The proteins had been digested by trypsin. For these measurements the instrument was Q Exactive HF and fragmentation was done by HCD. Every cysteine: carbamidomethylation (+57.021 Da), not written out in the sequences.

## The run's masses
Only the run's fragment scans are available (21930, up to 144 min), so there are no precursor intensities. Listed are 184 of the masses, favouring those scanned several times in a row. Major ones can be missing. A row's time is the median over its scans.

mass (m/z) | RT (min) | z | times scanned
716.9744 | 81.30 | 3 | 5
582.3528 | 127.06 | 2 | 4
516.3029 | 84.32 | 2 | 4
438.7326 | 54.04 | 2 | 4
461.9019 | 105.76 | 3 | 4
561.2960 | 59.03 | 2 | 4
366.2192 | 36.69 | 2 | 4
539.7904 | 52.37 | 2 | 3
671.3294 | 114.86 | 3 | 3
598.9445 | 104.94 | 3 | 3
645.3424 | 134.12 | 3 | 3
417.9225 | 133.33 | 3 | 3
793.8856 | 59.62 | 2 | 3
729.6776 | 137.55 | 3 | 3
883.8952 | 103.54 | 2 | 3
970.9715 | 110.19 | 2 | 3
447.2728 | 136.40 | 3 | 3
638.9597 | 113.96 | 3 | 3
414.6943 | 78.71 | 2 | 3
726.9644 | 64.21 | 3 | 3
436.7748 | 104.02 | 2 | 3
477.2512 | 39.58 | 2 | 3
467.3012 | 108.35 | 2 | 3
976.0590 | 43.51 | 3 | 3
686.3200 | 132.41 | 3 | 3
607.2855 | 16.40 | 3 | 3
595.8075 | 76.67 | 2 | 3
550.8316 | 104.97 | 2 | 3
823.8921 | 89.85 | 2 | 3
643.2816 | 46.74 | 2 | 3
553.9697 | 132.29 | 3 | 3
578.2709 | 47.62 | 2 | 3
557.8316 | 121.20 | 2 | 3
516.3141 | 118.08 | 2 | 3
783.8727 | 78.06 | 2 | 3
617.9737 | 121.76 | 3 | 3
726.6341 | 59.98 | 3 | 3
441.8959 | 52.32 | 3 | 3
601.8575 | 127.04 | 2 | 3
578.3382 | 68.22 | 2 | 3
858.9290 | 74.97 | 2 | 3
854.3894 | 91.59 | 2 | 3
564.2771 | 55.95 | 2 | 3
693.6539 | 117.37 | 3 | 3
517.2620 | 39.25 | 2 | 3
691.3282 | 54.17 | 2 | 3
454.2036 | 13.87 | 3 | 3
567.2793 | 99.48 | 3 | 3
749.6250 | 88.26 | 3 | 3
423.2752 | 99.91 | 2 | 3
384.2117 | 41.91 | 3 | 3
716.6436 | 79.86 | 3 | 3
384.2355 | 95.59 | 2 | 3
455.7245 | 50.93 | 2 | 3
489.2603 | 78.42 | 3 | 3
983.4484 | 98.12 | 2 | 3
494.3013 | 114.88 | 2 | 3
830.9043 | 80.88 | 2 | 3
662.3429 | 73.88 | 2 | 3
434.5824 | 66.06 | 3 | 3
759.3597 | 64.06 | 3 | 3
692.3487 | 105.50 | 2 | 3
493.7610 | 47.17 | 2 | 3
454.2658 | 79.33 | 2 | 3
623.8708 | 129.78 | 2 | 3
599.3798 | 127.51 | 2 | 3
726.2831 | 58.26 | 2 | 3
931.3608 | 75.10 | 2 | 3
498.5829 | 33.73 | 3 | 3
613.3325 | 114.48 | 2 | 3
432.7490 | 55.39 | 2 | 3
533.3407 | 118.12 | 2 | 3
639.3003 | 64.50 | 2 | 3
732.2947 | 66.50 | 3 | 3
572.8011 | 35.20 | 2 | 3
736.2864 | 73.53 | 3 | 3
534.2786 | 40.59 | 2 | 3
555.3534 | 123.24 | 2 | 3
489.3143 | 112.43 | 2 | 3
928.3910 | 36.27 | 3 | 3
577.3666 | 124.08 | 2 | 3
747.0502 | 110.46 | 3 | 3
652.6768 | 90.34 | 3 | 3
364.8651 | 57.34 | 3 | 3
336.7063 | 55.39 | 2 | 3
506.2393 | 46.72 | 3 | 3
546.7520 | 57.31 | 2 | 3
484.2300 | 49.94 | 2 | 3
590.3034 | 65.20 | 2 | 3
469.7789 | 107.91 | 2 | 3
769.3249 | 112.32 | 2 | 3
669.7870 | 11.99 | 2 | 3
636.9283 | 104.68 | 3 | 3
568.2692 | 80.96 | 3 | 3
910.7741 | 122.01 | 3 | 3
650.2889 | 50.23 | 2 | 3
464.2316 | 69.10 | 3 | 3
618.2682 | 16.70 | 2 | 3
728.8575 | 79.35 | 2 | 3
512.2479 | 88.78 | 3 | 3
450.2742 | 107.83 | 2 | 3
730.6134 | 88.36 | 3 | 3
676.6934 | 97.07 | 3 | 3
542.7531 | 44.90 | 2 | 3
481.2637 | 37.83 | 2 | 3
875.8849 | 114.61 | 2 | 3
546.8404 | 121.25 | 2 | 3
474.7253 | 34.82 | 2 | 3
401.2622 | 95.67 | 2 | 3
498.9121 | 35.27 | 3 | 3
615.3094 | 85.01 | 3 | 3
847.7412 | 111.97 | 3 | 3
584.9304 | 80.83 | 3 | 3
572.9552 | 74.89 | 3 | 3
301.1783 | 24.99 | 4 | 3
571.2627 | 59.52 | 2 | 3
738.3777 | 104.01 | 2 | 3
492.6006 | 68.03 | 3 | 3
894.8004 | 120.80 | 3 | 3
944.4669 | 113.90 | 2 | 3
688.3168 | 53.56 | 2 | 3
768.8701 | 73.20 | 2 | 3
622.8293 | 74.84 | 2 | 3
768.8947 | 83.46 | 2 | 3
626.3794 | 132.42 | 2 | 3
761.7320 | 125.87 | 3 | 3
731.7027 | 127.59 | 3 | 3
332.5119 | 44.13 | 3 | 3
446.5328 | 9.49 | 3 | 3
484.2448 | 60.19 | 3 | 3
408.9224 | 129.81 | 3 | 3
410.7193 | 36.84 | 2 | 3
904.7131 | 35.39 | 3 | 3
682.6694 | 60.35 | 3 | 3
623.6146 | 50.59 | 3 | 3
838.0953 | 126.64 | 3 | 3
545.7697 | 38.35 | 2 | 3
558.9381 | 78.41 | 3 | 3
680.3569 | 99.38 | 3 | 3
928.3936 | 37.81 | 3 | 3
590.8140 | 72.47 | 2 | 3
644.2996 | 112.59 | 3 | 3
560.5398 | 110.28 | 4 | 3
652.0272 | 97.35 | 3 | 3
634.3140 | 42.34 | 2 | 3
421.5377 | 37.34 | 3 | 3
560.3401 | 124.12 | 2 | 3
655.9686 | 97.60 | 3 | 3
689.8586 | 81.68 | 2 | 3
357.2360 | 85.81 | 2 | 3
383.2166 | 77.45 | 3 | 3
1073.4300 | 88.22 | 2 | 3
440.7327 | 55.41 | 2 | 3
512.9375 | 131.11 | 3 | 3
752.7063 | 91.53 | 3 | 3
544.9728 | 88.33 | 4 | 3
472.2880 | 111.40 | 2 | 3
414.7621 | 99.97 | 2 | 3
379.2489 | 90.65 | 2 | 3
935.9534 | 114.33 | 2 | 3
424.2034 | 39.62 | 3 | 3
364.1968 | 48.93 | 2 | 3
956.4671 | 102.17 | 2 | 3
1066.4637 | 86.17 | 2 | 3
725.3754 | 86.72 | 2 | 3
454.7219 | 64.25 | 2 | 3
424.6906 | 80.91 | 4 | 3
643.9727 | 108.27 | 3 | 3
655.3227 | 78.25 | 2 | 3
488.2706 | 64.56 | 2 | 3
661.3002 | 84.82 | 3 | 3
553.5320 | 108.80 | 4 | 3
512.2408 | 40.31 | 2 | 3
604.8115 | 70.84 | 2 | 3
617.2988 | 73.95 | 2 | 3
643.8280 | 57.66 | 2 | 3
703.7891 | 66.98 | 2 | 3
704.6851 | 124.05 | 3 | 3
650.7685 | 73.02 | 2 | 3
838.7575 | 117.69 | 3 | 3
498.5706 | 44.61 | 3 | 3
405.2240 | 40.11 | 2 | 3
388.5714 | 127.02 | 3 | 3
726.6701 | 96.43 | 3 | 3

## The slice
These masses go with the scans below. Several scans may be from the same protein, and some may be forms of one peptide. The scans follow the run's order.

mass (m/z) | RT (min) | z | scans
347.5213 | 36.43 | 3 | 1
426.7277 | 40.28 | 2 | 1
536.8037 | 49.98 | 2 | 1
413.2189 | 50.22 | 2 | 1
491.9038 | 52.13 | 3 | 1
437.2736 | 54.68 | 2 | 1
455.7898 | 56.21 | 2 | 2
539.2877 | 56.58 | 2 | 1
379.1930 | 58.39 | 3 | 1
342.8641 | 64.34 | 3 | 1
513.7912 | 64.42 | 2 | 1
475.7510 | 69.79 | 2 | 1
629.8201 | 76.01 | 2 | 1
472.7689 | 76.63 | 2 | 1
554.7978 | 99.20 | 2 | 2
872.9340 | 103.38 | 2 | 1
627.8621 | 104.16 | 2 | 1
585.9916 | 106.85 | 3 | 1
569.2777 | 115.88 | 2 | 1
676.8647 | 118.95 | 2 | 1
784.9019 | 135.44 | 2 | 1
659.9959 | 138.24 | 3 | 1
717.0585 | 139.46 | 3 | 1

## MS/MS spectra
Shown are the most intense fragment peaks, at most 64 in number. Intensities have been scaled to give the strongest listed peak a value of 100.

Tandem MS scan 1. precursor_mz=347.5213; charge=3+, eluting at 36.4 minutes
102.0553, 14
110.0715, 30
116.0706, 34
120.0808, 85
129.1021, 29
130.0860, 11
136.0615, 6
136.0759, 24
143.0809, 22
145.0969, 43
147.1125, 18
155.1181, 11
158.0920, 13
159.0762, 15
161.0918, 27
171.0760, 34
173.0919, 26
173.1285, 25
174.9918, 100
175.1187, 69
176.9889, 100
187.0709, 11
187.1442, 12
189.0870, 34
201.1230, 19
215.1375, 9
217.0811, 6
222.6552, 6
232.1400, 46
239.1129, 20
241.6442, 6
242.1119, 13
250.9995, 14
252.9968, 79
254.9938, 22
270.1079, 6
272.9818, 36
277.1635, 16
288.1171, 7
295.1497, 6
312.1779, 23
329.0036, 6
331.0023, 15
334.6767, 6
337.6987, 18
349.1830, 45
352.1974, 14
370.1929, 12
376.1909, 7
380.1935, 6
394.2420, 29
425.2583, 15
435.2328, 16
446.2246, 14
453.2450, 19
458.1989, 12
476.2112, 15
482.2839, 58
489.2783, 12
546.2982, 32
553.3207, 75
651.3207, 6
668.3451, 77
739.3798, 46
Match: LSTADAGLHR
Certainty: confident, 99%
Interpreted peaks: 175.1187: y(1) | 312.1779: y(2) | 425.2583: y(3) | 482.2839: y(4) | 241.6442: y(4) 2+ | 553.3207: y(5) | 277.1635: y(5) 2+ | 668.3451: y(6) | 334.6767: y(6) 2+ | 739.3798: y(7) | 370.1929: y(7) 2+ | 201.1230: b(2) | 158.0920: y(1)-NH3 | 295.1497: y(2)-NH3 | 651.3207: y(6)-NH3 | 173.1285: a(2) | 270.1079: int(TAD-H2O) | 288.1171: int(TAD) | 110.0715: imm(H)

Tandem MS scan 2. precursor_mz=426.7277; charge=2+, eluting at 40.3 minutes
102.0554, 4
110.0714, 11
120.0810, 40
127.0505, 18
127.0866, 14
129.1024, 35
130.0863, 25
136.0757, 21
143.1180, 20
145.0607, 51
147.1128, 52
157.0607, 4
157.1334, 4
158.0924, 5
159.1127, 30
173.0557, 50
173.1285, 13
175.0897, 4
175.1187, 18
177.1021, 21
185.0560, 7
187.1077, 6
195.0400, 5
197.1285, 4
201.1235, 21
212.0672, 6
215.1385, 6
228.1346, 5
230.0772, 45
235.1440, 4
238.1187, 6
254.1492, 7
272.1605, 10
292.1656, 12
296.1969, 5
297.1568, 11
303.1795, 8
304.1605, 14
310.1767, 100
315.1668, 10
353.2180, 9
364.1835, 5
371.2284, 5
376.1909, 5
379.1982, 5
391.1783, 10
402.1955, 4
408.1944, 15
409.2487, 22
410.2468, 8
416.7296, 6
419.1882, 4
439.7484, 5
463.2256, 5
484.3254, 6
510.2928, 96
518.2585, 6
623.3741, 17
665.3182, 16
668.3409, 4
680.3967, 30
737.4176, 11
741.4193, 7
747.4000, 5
Match: DGGITVYK
Certainty: confident, 99%
Interpreted peaks: 147.1128: y(1) | 310.1767: y(2) | 409.2487: y(3) | 510.2928: y(4) | 623.3741: y(5) | 680.3967: y(6) | 737.4176: y(7) | 173.0557: b(2) | 230.0772: b(3) | 129.1024: y(1)-H2O | 130.0863: y(1)-NH3 | 292.1656: y(2)-H2O | 212.0672: b(3)-H2O | 145.0607: a(2) | 173.1285: int(TV-CO) | 197.1285: int(IT-H2O) | 201.1235: int(TV) | 215.1385: int(IT) | 228.1346: int(GGI) | 254.1492: int(GIT-H2O) | 272.1605: int(GIT) | 371.2284: int(GITV) | 136.0757: imm(Y)

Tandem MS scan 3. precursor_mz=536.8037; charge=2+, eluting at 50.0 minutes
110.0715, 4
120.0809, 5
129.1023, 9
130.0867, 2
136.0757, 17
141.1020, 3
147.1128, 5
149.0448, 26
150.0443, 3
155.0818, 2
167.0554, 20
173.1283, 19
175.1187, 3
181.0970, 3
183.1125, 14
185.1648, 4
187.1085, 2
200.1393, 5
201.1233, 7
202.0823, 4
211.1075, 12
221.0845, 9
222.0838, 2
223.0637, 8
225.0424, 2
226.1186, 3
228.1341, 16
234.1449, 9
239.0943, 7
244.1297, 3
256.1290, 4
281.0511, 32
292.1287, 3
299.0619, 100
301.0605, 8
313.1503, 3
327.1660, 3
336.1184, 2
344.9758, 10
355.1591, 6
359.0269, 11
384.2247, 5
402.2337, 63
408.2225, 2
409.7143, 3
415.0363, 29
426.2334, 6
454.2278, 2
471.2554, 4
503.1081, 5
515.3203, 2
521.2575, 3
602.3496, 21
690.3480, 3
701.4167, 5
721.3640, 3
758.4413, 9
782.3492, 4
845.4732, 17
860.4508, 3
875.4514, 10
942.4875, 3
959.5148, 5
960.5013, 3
Match: LNSGVSIPASK
Certainty: confident, 99%
Interpreted peaks: 147.1128: y(1) | 234.1449: y(2) | 402.2337: y(4) | 515.3203: y(5) | 602.3496: y(6) | 701.4167: y(7) | 758.4413: y(8) | 845.4732: y(9) | 959.5148: y(10) | 228.1341: b(2) | 471.2554: b(5) | 129.1023: y(1)-H2O | 130.0867: y(1)-NH3 | 384.2247: y(4)-H2O | 942.4875: y(10)-NH3 | 211.1075: b(2)-NH3 | 355.1591: b(4)-NH3 | 454.2278: b(5)-NH3 | 200.1393: a(2) | 226.1186: int(SGV-H2O) | 244.1297: int(SGV) | 256.1290: int(PAS)

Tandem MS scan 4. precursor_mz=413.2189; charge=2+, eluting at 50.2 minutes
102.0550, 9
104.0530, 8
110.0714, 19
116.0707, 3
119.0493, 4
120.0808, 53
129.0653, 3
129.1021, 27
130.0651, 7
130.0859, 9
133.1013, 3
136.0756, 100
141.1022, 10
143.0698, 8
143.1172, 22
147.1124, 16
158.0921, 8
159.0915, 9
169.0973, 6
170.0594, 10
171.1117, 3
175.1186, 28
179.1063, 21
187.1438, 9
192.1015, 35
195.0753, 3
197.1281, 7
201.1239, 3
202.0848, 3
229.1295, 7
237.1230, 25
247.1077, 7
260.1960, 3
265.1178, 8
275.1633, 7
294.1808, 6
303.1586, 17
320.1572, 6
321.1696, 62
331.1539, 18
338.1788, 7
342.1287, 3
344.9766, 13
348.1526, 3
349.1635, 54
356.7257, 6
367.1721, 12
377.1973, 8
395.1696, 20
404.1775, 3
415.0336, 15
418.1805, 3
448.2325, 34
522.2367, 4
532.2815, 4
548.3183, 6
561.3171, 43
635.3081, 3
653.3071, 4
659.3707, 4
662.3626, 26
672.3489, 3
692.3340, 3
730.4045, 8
Match: YTIAMAR
Certainty: confident, 99%
Interpreted peaks: 175.1186: y(1) | 377.1973: y(3) | 448.2325: y(4) | 561.3171: y(5) | 662.3626: y(6) | 265.1178: b(2) | 158.0921: y(1)-NH3 | 229.1295: y(2)-NH3 | 247.1077: b(2)-H2O | 237.1230: a(2) | 104.0530: imm(M) | 136.0756: imm(Y)

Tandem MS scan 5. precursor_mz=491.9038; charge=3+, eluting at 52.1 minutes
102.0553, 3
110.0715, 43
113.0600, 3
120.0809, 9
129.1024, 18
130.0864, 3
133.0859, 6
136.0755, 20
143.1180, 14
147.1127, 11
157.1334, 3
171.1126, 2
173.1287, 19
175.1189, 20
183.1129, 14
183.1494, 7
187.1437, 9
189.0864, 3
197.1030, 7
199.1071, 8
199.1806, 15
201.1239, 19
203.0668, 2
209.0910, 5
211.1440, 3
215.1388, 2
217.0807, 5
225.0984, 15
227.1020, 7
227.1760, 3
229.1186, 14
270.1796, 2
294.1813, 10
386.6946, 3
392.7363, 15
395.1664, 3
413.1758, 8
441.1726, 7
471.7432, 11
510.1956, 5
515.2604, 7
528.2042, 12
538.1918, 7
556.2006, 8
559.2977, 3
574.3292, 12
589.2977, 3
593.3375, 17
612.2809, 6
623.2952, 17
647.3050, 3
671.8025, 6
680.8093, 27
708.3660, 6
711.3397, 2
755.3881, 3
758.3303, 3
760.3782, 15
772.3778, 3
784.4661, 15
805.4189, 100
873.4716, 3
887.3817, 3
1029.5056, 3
Match: IDSESHPDYAALR
Certainty: confident, 99%
Interpreted peaks: 175.1189: y(1) | 593.3375: y(5) | 708.3660: y(6) | 805.4189: y(7) | 471.7432: y(8) 2+ | 1029.5056: y(9) | 515.2604: y(9) 2+ | 623.2952: y(11) 2+ | 680.8093: y(12) 2+ | 229.1186: b(2) | 671.8025: y(12)-H2O 2+ | 201.1239: a(2) | 189.0864: int(SE-CO) | 197.1030: int(SH-CO) | 203.0668: int(DS) | 217.0807: int(SE) | 225.0984: int(SH) | 441.1726: int(SESH) | 102.0553: imm(E) | 110.0715: imm(H) | 136.0755: imm(Y)

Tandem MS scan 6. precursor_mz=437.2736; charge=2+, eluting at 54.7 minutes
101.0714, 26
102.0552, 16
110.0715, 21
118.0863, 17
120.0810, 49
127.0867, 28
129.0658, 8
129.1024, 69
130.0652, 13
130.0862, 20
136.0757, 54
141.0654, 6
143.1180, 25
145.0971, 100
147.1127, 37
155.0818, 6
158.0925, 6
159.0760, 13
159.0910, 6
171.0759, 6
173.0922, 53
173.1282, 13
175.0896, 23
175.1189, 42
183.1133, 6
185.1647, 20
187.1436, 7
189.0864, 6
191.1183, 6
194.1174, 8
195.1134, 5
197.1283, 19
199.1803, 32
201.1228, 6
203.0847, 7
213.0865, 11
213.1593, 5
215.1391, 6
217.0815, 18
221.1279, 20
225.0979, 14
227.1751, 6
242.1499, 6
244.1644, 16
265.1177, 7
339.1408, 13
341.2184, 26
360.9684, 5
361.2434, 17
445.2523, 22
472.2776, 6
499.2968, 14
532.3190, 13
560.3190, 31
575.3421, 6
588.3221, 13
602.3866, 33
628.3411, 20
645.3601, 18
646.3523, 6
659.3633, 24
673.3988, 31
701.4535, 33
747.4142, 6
Match: TAVLQTLK
Certainty: probable, 95%
Interpreted peaks: 147.1127: y(1) | 361.2434: y(3) | 602.3866: y(5) | 701.4535: y(6) | 173.0922: b(2) | 129.1024: y(1)-H2O | 130.0862: y(1)-NH3 | 472.2776: y(4)-NH3 | 155.0818: b(2)-H2O | 145.0971: a(2) | 244.1644: a(3) | 341.2184: int(VLQ) | 101.0714: imm(Q)

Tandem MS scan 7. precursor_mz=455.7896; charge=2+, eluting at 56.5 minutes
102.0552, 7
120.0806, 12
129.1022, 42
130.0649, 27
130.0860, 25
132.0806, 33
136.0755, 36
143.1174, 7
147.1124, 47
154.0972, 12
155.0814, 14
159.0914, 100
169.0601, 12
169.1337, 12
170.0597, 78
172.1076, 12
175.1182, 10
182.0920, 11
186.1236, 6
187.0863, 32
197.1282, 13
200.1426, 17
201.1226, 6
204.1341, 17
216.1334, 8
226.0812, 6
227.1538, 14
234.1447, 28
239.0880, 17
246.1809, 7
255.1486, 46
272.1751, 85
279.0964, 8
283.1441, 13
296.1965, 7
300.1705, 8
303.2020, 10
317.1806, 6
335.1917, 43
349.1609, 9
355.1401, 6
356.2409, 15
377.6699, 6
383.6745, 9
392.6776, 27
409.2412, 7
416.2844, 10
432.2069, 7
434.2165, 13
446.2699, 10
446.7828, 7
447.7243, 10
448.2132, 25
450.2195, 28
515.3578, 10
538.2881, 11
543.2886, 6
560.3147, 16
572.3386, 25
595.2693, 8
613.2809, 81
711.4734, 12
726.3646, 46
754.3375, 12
Match: QAPVVLVGK
Certainty: probable, 90%
Interpreted peaks: 147.1124: y(1) | 204.1341: y(2) | 303.2020: y(3) | 416.2844: y(4) | 515.3578: y(5) | 711.4734: y(7) | 356.2409: y(7) 2+ | 129.1022: y(1)-H2O | 130.0860: y(1)-NH3 | 186.1236: y(2)-H2O | 182.0920: b(2)-H2O | 172.1076: a(2) | 446.7828: prec-H2O 2+
Another precursor seems to contribute: WIYDTSK/2 at m/z 456.73, with 234.1447: y(2) | 300.1705: b(2) | 335.1917: y(3) | 450.2195: y(4) | 613.2809: y(5) | 726.3646: y(6)

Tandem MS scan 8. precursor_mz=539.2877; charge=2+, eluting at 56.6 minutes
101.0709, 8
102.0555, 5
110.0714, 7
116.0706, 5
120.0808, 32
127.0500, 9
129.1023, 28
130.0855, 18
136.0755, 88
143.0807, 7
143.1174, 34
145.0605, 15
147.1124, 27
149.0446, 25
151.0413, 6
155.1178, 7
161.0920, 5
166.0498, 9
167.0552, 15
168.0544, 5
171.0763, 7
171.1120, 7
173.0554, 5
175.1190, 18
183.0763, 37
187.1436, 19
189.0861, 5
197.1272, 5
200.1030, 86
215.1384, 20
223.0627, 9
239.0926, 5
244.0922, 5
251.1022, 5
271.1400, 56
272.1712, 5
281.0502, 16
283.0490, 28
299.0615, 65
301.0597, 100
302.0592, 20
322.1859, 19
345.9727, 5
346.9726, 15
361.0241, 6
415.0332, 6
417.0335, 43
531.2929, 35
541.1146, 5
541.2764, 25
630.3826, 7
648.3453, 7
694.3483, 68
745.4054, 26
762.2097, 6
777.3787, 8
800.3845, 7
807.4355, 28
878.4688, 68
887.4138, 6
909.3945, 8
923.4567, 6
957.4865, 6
Match: AQAIYGEIGR
Certainty: confident, 99%
Interpreted peaks: 175.1190: y(1) | 531.2929: y(5) | 694.3483: y(6) | 807.4355: y(7) | 878.4688: y(8) | 200.1030: b(2) | 271.1400: b(3) | 183.0763: b(2)-NH3 | 101.0709: imm(Q) | 102.0555: imm(E) | 136.0755: imm(Y)

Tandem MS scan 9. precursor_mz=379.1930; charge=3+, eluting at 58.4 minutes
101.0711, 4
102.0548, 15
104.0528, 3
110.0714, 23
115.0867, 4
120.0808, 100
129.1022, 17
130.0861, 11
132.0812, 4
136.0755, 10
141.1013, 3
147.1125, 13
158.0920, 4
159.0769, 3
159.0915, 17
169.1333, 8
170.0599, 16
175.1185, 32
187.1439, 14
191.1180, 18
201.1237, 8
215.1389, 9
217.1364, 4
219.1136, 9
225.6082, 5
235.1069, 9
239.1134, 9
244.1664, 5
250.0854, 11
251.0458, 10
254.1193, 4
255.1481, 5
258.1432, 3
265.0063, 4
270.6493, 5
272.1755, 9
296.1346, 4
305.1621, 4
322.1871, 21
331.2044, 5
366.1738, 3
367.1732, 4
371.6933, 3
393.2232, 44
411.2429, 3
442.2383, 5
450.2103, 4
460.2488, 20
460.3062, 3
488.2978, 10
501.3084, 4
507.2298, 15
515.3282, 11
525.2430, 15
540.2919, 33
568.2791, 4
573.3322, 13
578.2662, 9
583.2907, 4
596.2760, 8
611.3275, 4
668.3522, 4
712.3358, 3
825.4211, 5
Match: HTGATGAFAFR
Certainty: confident, 99%
Interpreted peaks: 175.1185: y(1) | 322.1871: y(2) | 393.2232: y(3) | 540.2919: y(4) | 270.6493: y(4) 2+ | 611.3275: y(5) | 668.3522: y(6) | 239.1134: b(2) | 296.1346: b(3) | 367.1732: b(4) | 525.2430: b(6) | 596.2760: b(7) | 158.0920: y(1)-NH3 | 305.1621: y(2)-NH3 | 450.2103: b(5)-H2O | 225.6082: b(5)-H2O 2+ | 507.2298: b(6)-H2O | 254.1193: b(6)-H2O 2+ | 578.2662: b(7)-H2O | 568.2791: a(7) | 159.0769: int(TG) | 191.1180: int(AF-CO) | 219.1136: int(AF) | 110.0714: imm(H) | 120.0808: imm(F)

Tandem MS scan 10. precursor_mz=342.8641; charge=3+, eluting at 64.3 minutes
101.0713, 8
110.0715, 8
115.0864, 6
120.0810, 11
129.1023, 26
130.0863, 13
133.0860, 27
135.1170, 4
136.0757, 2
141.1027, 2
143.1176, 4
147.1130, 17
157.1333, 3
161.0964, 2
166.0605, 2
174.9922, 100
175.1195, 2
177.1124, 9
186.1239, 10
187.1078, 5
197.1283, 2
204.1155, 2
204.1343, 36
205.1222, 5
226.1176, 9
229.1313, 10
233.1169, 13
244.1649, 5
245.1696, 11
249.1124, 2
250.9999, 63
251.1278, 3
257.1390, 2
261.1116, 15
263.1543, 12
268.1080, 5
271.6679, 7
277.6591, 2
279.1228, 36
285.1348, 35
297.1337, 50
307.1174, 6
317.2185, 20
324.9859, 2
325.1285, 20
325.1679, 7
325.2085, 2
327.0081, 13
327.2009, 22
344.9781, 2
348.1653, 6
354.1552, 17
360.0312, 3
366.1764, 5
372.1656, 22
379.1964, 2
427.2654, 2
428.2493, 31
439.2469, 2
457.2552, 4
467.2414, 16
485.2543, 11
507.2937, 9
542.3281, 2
Match: FHSLPQLGK
Certainty: confident, 99%
Interpreted peaks: 147.1130: y(1) | 204.1343: y(2) | 317.2185: y(3) | 542.3281: y(5) | 271.6679: y(5) 2+ | 285.1348: b(2) | 372.1656: b(3) | 485.2543: b(4) | 129.1023: y(1)-H2O | 130.0863: y(1)-NH3 | 186.1239: y(2)-H2O | 187.1078: y(2)-NH3 | 427.2654: y(4)-H2O | 428.2493: y(4)-NH3 | 263.1543: y(5)-NH3 2+ | 354.1552: b(3)-H2O | 467.2414: b(4)-H2O | 257.1390: a(2) | 457.2552: a(4) | 101.0713: imm(Q) | 110.0715: imm(H) | 120.0810: imm(F)

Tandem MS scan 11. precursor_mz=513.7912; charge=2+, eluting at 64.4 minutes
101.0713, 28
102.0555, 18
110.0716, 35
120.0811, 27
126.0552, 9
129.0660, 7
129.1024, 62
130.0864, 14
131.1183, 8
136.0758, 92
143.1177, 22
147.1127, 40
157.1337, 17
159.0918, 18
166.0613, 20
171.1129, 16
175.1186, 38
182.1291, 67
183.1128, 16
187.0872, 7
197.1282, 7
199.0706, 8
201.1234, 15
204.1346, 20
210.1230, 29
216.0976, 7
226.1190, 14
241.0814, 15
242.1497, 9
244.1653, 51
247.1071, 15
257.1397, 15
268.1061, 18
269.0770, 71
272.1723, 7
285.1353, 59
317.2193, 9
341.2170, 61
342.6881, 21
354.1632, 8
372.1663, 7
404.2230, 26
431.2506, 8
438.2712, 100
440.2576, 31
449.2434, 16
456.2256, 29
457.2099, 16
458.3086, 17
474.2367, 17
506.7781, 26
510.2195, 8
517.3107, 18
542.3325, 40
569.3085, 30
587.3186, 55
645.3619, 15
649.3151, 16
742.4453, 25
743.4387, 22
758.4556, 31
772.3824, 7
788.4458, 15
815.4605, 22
Same neutral mass as scan 10, in a different charge state and at about the same time. Recurring here: that scan's b(2), b(3), y(1), y(2), y(3) and y(5).
Match: FHSLPQLGK
Certainty: confident, 99%
Interpreted peaks: 147.1127: y(1) | 204.1346: y(2) | 317.2193: y(3) | 542.3325: y(5) | 742.4453: y(7) | 440.2576: y(8) 2+ | 285.1353: b(2) | 372.1663: b(3) | 129.1024: y(1)-H2O | 130.0864: y(1)-NH3 | 431.2506: y(8)-H2O 2+ | 257.1397: a(2) | 101.0713: imm(Q) | 110.0716: imm(H) | 120.0811: imm(F)

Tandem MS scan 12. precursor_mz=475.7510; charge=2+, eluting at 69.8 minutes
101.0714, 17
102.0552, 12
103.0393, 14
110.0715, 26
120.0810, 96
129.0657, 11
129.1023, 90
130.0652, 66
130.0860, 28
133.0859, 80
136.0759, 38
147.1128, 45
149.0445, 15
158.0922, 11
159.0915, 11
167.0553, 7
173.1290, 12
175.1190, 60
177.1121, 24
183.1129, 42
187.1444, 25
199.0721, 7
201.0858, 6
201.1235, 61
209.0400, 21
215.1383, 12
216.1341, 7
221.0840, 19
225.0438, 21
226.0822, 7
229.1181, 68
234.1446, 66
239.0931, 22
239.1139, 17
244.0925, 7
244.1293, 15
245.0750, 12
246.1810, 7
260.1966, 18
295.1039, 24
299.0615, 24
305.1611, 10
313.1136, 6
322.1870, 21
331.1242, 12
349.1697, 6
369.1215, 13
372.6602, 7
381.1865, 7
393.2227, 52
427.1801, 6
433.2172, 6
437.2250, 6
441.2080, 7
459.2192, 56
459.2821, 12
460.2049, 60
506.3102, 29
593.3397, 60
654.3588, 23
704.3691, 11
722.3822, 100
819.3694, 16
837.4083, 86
Match: LDESIAFR
Certainty: confident, 99%
Interpreted peaks: 175.1190: y(1) | 322.1870: y(2) | 393.2227: y(3) | 506.3102: y(4) | 593.3397: y(5) | 722.3822: y(6) | 837.4083: y(7) | 229.1181: b(2) | 158.0922: y(1)-NH3 | 305.1611: y(2)-NH3 | 704.3691: y(6)-H2O | 427.1801: b(4)-H2O | 201.1235: a(2) | 102.0552: imm(E) | 120.0810: imm(F)

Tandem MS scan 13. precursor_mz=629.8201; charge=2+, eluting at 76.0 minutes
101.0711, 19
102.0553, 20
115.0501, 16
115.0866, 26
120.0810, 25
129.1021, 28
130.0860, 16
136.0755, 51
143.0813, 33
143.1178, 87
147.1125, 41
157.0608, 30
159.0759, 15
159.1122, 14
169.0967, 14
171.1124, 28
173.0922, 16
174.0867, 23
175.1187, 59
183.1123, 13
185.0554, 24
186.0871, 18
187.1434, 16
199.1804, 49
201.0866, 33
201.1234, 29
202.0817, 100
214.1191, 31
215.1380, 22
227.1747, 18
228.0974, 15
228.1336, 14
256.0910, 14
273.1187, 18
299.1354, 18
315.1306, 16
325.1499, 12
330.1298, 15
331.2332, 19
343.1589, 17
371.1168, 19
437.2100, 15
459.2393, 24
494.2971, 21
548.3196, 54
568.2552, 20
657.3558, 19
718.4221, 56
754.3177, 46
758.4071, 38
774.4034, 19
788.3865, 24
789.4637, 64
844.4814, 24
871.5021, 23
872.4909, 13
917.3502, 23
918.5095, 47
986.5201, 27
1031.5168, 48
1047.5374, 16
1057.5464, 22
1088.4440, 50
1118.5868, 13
Match: SNADLTYYAIK
Certainty: confident, 99%
Interpreted peaks: 147.1125: y(1) | 331.2332: y(3) | 494.2971: y(4) | 657.3558: y(5) | 758.4071: y(6) | 986.5201: y(8) | 1057.5464: y(9) | 202.0817: b(2) | 273.1187: b(3) | 129.1021: y(1)-H2O | 130.0860: y(1)-NH3 | 185.0554: b(2)-NH3 | 256.0910: b(3)-NH3 | 371.1168: b(4)-NH3 | 174.0867: a(2) | 136.0755: imm(Y)

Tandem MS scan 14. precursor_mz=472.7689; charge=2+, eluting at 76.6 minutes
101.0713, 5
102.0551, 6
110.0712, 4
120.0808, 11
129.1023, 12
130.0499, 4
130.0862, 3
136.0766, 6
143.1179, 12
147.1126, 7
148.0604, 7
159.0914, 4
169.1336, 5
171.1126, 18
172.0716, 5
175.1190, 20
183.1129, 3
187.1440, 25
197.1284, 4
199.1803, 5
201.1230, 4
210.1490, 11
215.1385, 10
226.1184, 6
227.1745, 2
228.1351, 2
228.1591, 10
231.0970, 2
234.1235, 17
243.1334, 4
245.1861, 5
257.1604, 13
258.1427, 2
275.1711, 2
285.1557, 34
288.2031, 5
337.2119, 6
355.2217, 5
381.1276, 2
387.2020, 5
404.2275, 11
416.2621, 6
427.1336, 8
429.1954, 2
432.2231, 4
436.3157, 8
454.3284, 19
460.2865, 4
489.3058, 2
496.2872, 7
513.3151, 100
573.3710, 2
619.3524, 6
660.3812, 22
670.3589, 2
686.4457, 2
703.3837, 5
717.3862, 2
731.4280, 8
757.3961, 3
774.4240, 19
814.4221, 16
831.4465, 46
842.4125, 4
Match: LGNFPQIR
Certainty: confident, 99%
Interpreted peaks: 175.1190: y(1) | 288.2031: y(2) | 416.2621: y(3) | 513.3151: y(4) | 257.1604: y(4) 2+ | 660.3812: y(5) | 774.4240: y(6) | 831.4465: y(7) | 171.1126: b(2) | 285.1557: b(3) | 432.2231: b(4) | 496.2872: y(4)-NH3 | 757.3961: y(6)-NH3 | 814.4221: y(7)-NH3 | 143.1179: a(2) | 404.2275: a(4) | 172.0716: int(GN) | 226.1184: int(PQ) | 101.0713: imm(Q) | 120.0808: imm(F)

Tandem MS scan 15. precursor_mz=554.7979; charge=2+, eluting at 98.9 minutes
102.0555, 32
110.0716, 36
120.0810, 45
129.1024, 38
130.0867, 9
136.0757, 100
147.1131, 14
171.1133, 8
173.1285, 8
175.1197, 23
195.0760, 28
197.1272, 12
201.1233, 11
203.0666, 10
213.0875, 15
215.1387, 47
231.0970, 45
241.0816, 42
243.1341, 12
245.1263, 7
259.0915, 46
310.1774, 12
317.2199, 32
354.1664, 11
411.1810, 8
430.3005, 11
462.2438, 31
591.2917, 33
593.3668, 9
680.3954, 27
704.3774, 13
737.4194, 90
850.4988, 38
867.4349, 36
Match: EELGSYLGLK
Certainty: confident, 99%
Interpreted peaks: 147.1131: y(1) | 317.2199: y(3) | 430.3005: y(4) | 593.3668: y(5) | 680.3954: y(6) | 737.4194: y(7) | 850.4988: y(8) | 259.0915: b(2) | 129.1024: y(1)-H2O | 130.0867: y(1)-NH3 | 241.0816: b(2)-H2O | 354.1664: b(3)-H2O | 411.1810: b(4)-H2O | 102.0555: a(1) | 231.0970: a(2) | 171.1133: int(LG) | 215.1387: int(EL-CO) | 243.1341: int(EL) | 136.0757: imm(Y)

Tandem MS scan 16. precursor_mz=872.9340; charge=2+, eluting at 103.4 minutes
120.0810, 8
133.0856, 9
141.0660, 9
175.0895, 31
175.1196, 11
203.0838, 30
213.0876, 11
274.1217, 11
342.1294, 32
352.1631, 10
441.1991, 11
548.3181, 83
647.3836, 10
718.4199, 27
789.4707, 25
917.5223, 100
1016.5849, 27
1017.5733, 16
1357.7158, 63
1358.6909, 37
Match: AMANPDEVGAAAVPYLR
Certainty: confident, 99%
Interpreted peaks: 175.1196: y(1) | 548.3181: y(4) | 647.3836: y(5) | 718.4199: y(6) | 789.4707: y(7) | 917.5223: y(9) | 1016.5849: y(10) | 1357.7158: y(13) | 203.0838: b(2) | 274.1217: b(3) | 175.0895: a(2) | 213.0876: int(PD) | 342.1294: int(PDE) | 441.1991: int(PDEV)

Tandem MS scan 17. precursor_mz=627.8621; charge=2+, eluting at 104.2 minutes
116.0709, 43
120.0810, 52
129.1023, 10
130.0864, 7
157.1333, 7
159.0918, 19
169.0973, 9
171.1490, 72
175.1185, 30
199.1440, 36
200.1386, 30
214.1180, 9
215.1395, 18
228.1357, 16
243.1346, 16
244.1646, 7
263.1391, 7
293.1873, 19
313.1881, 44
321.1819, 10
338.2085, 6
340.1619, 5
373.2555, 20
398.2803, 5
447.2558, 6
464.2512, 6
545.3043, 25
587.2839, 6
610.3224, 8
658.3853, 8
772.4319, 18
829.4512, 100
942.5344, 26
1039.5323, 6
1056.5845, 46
Match: VVNLGNLGDVVR
Certainty: confident, 99%
Interpreted peaks: 175.1185: y(1) | 373.2555: y(3) | 545.3043: y(5) | 658.3853: y(6) | 772.4319: y(7) | 829.4512: y(8) | 942.5344: y(9) | 1056.5845: y(10) | 199.1440: b(2) | 313.1881: b(3) | 321.1819: y(6)-NH3 2+ | 171.1490: a(2) | 200.1386: int(NL-CO) | 214.1180: int(VN) | 228.1357: int(NL)

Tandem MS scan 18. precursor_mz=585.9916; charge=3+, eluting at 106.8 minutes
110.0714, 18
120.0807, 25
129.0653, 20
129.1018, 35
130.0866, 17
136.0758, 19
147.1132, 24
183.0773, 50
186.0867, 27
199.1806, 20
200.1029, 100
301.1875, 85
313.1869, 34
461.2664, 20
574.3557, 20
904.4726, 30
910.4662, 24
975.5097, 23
Match: AQILGLANAGGDTINSIK
Certainty: probable, 90%
Interpreted peaks: 147.1132: y(1) | 574.3557: y(5) | 904.4726: y(9) | 975.5097: y(10) | 200.1029: b(2) | 313.1869: b(3) | 129.1018: y(1)-H2O | 130.0866: y(1)-NH3 | 183.0773: b(2)-NH3 | 129.0653: int(AG) | 186.0867: int(AN)

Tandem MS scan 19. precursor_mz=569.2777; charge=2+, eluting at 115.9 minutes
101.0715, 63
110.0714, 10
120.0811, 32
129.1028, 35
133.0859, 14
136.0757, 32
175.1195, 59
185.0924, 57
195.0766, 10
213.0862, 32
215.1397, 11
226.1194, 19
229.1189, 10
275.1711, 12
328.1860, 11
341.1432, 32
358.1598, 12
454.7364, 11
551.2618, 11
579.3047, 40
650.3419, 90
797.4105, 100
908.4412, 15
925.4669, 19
Match: DPQFAAFWR
Certainty: confident, 99%
Interpreted peaks: 175.1195: y(1) | 579.3047: y(4) | 650.3419: y(5) | 797.4105: y(6) | 925.4669: y(7) | 213.0862: b(2) | 341.1432: b(3) | 908.4412: y(7)-NH3 | 195.0766: b(2)-H2O | 185.0924: a(2) | 226.1194: int(PQ) | 101.0715: imm(Q) | 120.0811: imm(F)

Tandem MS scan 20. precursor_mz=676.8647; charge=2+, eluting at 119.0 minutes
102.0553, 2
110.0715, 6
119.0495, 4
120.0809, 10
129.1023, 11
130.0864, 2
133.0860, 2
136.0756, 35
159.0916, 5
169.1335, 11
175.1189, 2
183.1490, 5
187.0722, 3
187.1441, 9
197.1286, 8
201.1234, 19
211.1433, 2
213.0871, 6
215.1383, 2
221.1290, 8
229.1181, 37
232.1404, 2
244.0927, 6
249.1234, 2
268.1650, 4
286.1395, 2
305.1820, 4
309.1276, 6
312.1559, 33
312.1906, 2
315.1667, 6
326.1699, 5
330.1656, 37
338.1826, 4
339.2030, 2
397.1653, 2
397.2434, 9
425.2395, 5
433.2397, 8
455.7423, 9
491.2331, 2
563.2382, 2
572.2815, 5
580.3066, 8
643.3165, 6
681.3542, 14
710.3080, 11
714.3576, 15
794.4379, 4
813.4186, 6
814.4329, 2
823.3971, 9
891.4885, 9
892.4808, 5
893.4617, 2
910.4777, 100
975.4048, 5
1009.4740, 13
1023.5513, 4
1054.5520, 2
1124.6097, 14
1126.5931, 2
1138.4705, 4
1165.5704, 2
Match: VETLPVAAYFSR
Certainty: confident, 99%
Interpreted peaks: 175.1189: y(1) | 572.2815: y(4) | 643.3165: y(5) | 714.3576: y(6) | 813.4186: y(7) | 910.4777: y(8) | 455.7423: y(8) 2+ | 1124.6097: y(10) | 229.1181: b(2) | 330.1656: b(3) | 312.1559: b(3)-H2O | 425.2395: b(4)-H2O | 201.1234: a(2) | 169.1335: int(PV-CO) | 183.1490: int(LP-CO) | 187.1441: int(TL-CO) | 197.1286: int(PV) | 211.1433: int(LP) | 215.1383: int(TL) | 268.1650: int(PVA) | 312.1906: int(TLP) | 339.2030: int(PVAA) | 102.0553: imm(E) | 120.0809: imm(F) | 136.0756: imm(Y)

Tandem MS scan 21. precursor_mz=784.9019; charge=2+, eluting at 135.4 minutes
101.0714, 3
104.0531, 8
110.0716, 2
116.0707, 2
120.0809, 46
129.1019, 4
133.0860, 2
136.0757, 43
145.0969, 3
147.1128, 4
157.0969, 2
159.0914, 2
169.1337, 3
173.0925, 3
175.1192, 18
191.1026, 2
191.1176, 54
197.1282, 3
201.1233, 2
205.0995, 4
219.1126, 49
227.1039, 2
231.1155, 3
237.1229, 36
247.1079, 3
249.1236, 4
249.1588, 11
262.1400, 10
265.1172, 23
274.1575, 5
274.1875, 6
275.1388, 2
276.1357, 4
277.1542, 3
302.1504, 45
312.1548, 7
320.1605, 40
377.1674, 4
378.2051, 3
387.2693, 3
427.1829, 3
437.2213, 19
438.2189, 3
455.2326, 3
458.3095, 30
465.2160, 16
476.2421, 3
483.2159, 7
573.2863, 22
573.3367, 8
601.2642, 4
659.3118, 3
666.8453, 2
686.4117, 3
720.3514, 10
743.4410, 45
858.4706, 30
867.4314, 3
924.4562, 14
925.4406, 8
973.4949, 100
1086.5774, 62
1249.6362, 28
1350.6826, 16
Match: not identified

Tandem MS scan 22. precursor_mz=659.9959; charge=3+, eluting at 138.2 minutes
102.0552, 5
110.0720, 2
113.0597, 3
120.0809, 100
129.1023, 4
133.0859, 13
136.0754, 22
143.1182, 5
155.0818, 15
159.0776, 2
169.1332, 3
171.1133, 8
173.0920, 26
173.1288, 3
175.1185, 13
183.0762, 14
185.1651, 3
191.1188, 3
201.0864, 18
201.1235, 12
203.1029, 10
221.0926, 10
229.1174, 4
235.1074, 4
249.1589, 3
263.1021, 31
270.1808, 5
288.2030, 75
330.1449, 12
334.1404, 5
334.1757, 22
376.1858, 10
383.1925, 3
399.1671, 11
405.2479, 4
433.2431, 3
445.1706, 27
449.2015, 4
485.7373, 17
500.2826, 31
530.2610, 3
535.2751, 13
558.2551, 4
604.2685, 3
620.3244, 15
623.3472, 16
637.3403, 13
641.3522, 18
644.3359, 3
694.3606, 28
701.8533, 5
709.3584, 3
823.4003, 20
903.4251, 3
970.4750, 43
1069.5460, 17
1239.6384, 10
Match: EAFDLYGLVFEGHPDLR
Certainty: confident, 99%
Interpreted peaks: 175.1185: y(1) | 288.2030: y(2) | 500.2826: y(4) | 637.3403: y(5) | 694.3606: y(6) | 823.4003: y(7) | 970.4750: y(8) | 485.7373: y(8) 2+ | 1069.5460: y(9) | 535.2751: y(9) 2+ | 1239.6384: y(11) | 620.3244: y(11) 2+ | 701.8533: y(12) 2+ | 201.0864: b(2) | 183.0762: b(2)-H2O | 330.1449: b(3)-H2O | 445.1706: b(4)-H2O | 558.2551: b(5)-H2O | 102.0552: a(1) | 173.0920: a(2) | 143.1182: int(GL-CO) | 171.1133: int(GL) | 201.1235: int(DL-CO) | 221.0926: int(YG) | 229.1174: int(DL) | 235.1074: int(FD-CO) | 263.1021: int(FD) | 270.1808: int(GLV) | 334.1404: int(AFD) | 334.1757: int(LYG) | 376.1858: int(FDL) | 433.2431: int(YGLV) | 449.2015: int(DLYG) | 110.0720: imm(H) | 120.0809: imm(F) | 136.0754: imm(Y)

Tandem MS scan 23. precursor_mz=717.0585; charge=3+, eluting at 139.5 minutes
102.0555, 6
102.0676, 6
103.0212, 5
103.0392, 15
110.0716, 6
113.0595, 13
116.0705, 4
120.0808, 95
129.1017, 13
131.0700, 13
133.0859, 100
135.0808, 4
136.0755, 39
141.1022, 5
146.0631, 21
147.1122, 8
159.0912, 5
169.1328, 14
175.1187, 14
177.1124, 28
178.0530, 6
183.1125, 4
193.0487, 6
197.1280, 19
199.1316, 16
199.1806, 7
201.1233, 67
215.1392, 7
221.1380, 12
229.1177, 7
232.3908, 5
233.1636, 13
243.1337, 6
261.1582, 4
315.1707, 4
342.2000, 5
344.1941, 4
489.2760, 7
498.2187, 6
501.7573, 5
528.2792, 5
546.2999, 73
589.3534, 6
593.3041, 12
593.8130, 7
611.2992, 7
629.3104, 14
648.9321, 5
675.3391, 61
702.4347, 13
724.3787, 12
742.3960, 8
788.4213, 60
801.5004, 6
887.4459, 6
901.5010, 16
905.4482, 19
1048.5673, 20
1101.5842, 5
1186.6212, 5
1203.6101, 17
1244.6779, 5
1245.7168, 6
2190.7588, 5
Match: LTADDLIYPVFILEGTNVR
Certainty: confident, 99%
Interpreted peaks: 175.1187: y(1) | 489.2760: y(4) | 546.2999: y(5) | 675.3391: y(6) | 788.4213: y(7) | 901.5010: y(8) | 1048.5673: y(9) | 1244.6779: y(11) | 215.1392: b(2) | 629.3104: b(6) | 742.3960: b(7) | 905.4482: b(8) | 1101.5842: b(10) | 528.2792: y(5)-H2O | 197.1280: b(2)-H2O | 498.2187: b(5)-H2O | 611.2992: b(6)-H2O | 724.3787: b(7)-H2O | 887.4459: b(8)-H2O | 201.1233: int(DL-CO) | 229.1177: int(DL) | 233.1636: int(FI-CO) | 243.1337: int(LE) | 261.1582: int(FI) | 342.2000: int(DLI) | 344.1941: int(PVF) | 102.0555: imm(E) | 120.0808: imm(F) | 136.0755: imm(Y)

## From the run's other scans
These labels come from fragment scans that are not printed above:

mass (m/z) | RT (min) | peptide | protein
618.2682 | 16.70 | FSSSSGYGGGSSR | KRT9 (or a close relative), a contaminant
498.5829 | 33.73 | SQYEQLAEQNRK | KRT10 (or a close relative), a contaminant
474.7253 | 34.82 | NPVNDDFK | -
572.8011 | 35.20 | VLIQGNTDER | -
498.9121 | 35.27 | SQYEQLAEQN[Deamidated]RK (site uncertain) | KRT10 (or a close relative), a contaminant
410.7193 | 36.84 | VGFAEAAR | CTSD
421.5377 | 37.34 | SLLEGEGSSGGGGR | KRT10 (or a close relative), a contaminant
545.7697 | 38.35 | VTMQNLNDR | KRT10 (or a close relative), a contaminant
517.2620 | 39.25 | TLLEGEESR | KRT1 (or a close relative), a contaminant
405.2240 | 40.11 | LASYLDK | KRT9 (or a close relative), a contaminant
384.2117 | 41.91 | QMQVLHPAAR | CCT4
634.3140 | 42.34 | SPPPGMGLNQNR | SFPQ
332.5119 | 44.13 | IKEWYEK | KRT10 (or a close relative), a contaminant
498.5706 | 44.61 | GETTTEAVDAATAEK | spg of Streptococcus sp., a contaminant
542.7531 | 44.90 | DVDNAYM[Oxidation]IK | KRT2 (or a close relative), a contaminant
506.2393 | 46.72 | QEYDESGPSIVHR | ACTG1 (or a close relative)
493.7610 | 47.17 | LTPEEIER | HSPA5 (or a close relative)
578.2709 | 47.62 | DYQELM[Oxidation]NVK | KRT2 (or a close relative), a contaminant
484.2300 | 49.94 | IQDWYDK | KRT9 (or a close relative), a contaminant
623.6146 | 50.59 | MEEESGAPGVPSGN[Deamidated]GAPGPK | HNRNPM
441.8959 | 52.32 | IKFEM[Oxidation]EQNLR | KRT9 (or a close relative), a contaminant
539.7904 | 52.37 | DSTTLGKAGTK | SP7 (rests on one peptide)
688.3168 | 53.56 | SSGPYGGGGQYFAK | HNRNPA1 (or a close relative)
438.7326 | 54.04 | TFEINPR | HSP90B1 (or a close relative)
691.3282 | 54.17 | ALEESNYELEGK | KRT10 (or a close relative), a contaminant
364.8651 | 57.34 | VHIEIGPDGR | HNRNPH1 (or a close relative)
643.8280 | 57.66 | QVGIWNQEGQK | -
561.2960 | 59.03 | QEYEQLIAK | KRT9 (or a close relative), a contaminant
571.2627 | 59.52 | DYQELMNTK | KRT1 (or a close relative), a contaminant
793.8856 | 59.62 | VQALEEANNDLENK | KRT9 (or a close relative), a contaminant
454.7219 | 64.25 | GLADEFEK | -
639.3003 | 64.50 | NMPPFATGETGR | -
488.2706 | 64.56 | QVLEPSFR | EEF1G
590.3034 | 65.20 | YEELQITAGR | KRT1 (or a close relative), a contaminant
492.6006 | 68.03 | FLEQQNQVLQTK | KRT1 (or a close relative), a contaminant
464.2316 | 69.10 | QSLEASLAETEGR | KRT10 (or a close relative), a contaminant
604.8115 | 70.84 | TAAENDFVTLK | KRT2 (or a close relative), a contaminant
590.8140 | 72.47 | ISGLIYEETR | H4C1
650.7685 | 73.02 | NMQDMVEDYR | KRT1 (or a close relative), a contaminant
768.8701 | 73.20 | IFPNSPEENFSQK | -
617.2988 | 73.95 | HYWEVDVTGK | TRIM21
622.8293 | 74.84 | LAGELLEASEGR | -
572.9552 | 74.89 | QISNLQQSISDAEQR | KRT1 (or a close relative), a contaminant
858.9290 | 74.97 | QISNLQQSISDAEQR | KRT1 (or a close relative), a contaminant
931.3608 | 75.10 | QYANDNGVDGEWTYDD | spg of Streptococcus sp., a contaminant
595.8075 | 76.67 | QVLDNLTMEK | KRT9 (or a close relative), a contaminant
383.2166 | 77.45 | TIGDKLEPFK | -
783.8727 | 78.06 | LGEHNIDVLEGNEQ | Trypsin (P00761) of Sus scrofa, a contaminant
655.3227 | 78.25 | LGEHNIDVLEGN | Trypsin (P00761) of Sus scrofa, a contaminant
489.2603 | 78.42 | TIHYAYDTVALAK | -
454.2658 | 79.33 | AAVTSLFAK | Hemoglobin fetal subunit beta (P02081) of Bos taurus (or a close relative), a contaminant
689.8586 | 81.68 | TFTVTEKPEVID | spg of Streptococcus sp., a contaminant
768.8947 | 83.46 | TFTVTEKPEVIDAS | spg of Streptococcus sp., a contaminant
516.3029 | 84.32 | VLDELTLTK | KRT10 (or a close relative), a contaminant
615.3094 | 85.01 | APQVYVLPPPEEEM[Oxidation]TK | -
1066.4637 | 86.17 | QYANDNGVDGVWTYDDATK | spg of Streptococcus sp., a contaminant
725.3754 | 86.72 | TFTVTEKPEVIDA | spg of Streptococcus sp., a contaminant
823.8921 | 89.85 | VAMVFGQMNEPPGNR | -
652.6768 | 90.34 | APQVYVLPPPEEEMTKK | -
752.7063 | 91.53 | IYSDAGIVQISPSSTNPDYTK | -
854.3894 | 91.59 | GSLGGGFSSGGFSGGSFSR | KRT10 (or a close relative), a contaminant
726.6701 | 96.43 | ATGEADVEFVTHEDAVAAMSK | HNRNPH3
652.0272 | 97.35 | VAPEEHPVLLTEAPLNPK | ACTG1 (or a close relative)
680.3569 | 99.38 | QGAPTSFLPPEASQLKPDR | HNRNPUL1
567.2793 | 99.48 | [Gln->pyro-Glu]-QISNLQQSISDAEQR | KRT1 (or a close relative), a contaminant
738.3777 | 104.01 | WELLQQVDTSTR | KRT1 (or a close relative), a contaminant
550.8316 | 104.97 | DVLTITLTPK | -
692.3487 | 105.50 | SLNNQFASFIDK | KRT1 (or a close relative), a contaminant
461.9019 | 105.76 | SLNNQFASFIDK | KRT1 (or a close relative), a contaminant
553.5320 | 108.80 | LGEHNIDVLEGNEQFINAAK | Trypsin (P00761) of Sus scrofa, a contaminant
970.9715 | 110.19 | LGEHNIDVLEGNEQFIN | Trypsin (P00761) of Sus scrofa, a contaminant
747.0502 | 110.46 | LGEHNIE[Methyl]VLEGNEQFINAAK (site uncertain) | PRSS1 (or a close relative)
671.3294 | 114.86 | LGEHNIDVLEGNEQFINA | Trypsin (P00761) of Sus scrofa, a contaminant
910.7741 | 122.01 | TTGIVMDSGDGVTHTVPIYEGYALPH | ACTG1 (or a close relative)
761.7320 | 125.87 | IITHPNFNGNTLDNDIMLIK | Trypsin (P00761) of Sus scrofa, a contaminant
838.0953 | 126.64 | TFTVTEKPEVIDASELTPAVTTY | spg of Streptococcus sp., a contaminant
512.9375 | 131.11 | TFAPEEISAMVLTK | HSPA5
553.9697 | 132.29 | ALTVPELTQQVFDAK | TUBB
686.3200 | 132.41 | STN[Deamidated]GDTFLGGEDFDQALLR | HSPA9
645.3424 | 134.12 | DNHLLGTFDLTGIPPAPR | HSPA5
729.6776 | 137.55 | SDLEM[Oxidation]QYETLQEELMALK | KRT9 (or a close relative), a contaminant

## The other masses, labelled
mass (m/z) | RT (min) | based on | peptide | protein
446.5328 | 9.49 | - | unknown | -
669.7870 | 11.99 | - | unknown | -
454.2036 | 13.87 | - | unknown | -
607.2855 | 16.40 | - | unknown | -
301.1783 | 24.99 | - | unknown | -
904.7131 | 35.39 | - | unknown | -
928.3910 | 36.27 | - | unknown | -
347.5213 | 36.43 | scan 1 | LSTADAGLHR | -
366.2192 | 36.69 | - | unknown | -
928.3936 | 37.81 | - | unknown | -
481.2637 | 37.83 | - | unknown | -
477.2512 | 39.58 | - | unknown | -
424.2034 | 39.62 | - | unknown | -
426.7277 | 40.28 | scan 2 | DGGITVYK | -
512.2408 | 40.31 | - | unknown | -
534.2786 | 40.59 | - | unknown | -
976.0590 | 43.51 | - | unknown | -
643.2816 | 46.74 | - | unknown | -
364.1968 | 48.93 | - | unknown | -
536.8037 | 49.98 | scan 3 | LNSGVSIPASK | -
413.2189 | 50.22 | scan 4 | YTIAMAR | -
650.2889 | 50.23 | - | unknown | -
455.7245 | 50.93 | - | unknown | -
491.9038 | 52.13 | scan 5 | IDSESHPDYAALR | -
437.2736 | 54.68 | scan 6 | TAVLQTLK | -
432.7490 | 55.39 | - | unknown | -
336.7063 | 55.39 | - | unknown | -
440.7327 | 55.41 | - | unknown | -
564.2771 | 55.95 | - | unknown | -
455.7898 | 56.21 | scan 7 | QAPVVLVGK | -
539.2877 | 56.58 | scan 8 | AQAIYGEIGR | -
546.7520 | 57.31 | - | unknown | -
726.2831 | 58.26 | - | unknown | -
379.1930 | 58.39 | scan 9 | HTGATGAFAFR | -
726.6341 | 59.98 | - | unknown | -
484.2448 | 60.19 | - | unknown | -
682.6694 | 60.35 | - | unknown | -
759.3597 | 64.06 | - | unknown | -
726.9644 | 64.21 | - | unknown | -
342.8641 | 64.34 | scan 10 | FHSLPQLGK | -
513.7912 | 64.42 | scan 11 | FHSLPQLGK | -
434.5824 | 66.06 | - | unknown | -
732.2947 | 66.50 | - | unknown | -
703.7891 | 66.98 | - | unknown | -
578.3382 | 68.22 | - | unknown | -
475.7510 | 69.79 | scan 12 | LDESIAFR | -
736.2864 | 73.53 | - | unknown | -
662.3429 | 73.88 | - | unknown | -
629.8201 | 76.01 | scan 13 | SNADLTYYAIK | -
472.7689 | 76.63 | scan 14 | LGNFPQIR | -
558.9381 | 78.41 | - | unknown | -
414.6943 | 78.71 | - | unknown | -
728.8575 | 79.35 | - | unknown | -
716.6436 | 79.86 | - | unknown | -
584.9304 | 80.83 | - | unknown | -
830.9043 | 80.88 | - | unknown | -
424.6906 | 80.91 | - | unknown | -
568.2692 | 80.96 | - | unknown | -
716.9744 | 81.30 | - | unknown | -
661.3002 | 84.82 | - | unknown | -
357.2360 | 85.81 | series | probably a PEG-type polymer or detergent, one of a series 44.026 Da apart in neutral mass | -
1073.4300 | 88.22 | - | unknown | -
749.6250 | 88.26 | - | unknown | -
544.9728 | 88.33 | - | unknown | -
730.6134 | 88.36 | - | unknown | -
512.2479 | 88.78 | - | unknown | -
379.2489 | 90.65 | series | probably a PEG-type polymer or detergent, one of a series 44.026 Da apart in neutral mass | -
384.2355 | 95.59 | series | probably a PEG-type polymer or detergent, one of a series 44.026 Da apart in neutral mass | -
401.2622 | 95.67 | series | probably a PEG-type polymer or detergent, one of a series 44.026 Da apart in neutral mass | -
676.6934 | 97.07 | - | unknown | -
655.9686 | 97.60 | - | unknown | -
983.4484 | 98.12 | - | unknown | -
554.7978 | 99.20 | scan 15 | EELGSYLGLK | -
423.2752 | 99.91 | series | probably a PEG-type polymer or detergent, one of a series 44.026 Da apart in neutral mass | -
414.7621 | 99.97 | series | probably a PEG-type polymer or detergent, one of a series 44.026 Da apart in neutral mass | -
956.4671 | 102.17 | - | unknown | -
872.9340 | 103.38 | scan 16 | AMANPDEVGAAAVPYLR | -
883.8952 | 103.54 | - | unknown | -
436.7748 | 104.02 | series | probably a PEG-type polymer or detergent, one of a series 44.026 Da apart in neutral mass | -
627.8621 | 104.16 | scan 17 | VVNLGNLGDVVR | -
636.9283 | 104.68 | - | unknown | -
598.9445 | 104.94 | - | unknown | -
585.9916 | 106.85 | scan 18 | AQILGLANAGGDTINSIK | -
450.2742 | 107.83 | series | probably a PEG-type polymer or detergent, one of a series 44.026 Da apart in neutral mass | -
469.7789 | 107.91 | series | probably a PEG-type polymer or detergent, one of a series 44.026 Da apart in neutral mass | -
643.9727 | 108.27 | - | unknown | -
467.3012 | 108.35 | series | probably a PEG-type polymer or detergent, one of a series 44.026 Da apart in neutral mass | -
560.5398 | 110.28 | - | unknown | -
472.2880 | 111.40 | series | probably a PEG-type polymer or detergent, one of a series 44.026 Da apart in neutral mass | -
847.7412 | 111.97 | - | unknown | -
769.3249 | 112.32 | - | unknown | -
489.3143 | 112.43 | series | probably a PEG-type polymer or detergent, one of a series 44.026 Da apart in neutral mass | -
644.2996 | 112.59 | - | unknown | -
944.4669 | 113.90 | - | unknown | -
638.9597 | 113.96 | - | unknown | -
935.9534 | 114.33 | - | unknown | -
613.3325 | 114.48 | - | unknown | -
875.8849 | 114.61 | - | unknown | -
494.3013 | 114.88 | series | probably a PEG-type polymer or detergent, one of a series 44.026 Da apart in neutral mass | -
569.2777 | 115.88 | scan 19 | DPQFAAFWR | -
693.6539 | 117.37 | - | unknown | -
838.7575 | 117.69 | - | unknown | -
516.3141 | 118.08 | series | probably a PEG-type polymer or detergent, one of a series 44.026 Da apart in neutral mass | -
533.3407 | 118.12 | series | probably a PEG-type polymer or detergent, one of a series 44.026 Da apart in neutral mass | -
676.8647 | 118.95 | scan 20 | VETLPVAAYFSR | -
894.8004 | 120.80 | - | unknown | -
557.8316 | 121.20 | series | probably a PEG-type polymer or detergent, one of a series 44.026 Da apart in neutral mass | -
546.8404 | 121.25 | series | probably a PEG-type polymer or detergent, one of a series 44.026 Da apart in neutral mass | -
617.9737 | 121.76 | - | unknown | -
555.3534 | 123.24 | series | probably a PEG-type polymer or detergent, one of a series 44.026 Da apart in neutral mass | -
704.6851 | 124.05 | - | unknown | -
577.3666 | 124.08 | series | probably a PEG-type polymer or detergent, one of a series 44.026 Da apart in neutral mass | -
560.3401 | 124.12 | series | probably a PEG-type polymer or detergent, one of a series 44.026 Da apart in neutral mass | -
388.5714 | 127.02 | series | probably a PEG-type polymer or detergent, one of a series 44.026 Da apart in neutral mass | -
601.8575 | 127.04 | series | probably a PEG-type polymer or detergent, one of a series 44.026 Da apart in neutral mass | -
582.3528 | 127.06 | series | probably a PEG-type polymer or detergent, one of a series 44.026 Da apart in neutral mass | -
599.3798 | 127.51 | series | probably a PEG-type polymer or detergent, one of a series 44.026 Da apart in neutral mass | -
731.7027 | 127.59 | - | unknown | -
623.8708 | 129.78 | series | probably a PEG-type polymer or detergent, one of a series 44.026 Da apart in neutral mass | -
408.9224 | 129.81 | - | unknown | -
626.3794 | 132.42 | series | probably a PEG-type polymer or detergent, one of a series 44.026 Da apart in neutral mass | -
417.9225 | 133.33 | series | probably a PEG-type polymer or detergent, one of a series 44.026 Da apart in neutral mass | -
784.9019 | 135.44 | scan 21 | unknown | -
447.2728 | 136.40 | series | probably a PEG-type polymer or detergent, one of a series 44.026 Da apart in neutral mass | -
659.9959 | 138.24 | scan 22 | EAFDLYGLVFEGHPDLR | -
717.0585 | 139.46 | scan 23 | LTADDLIYPVFILEGTNVR | -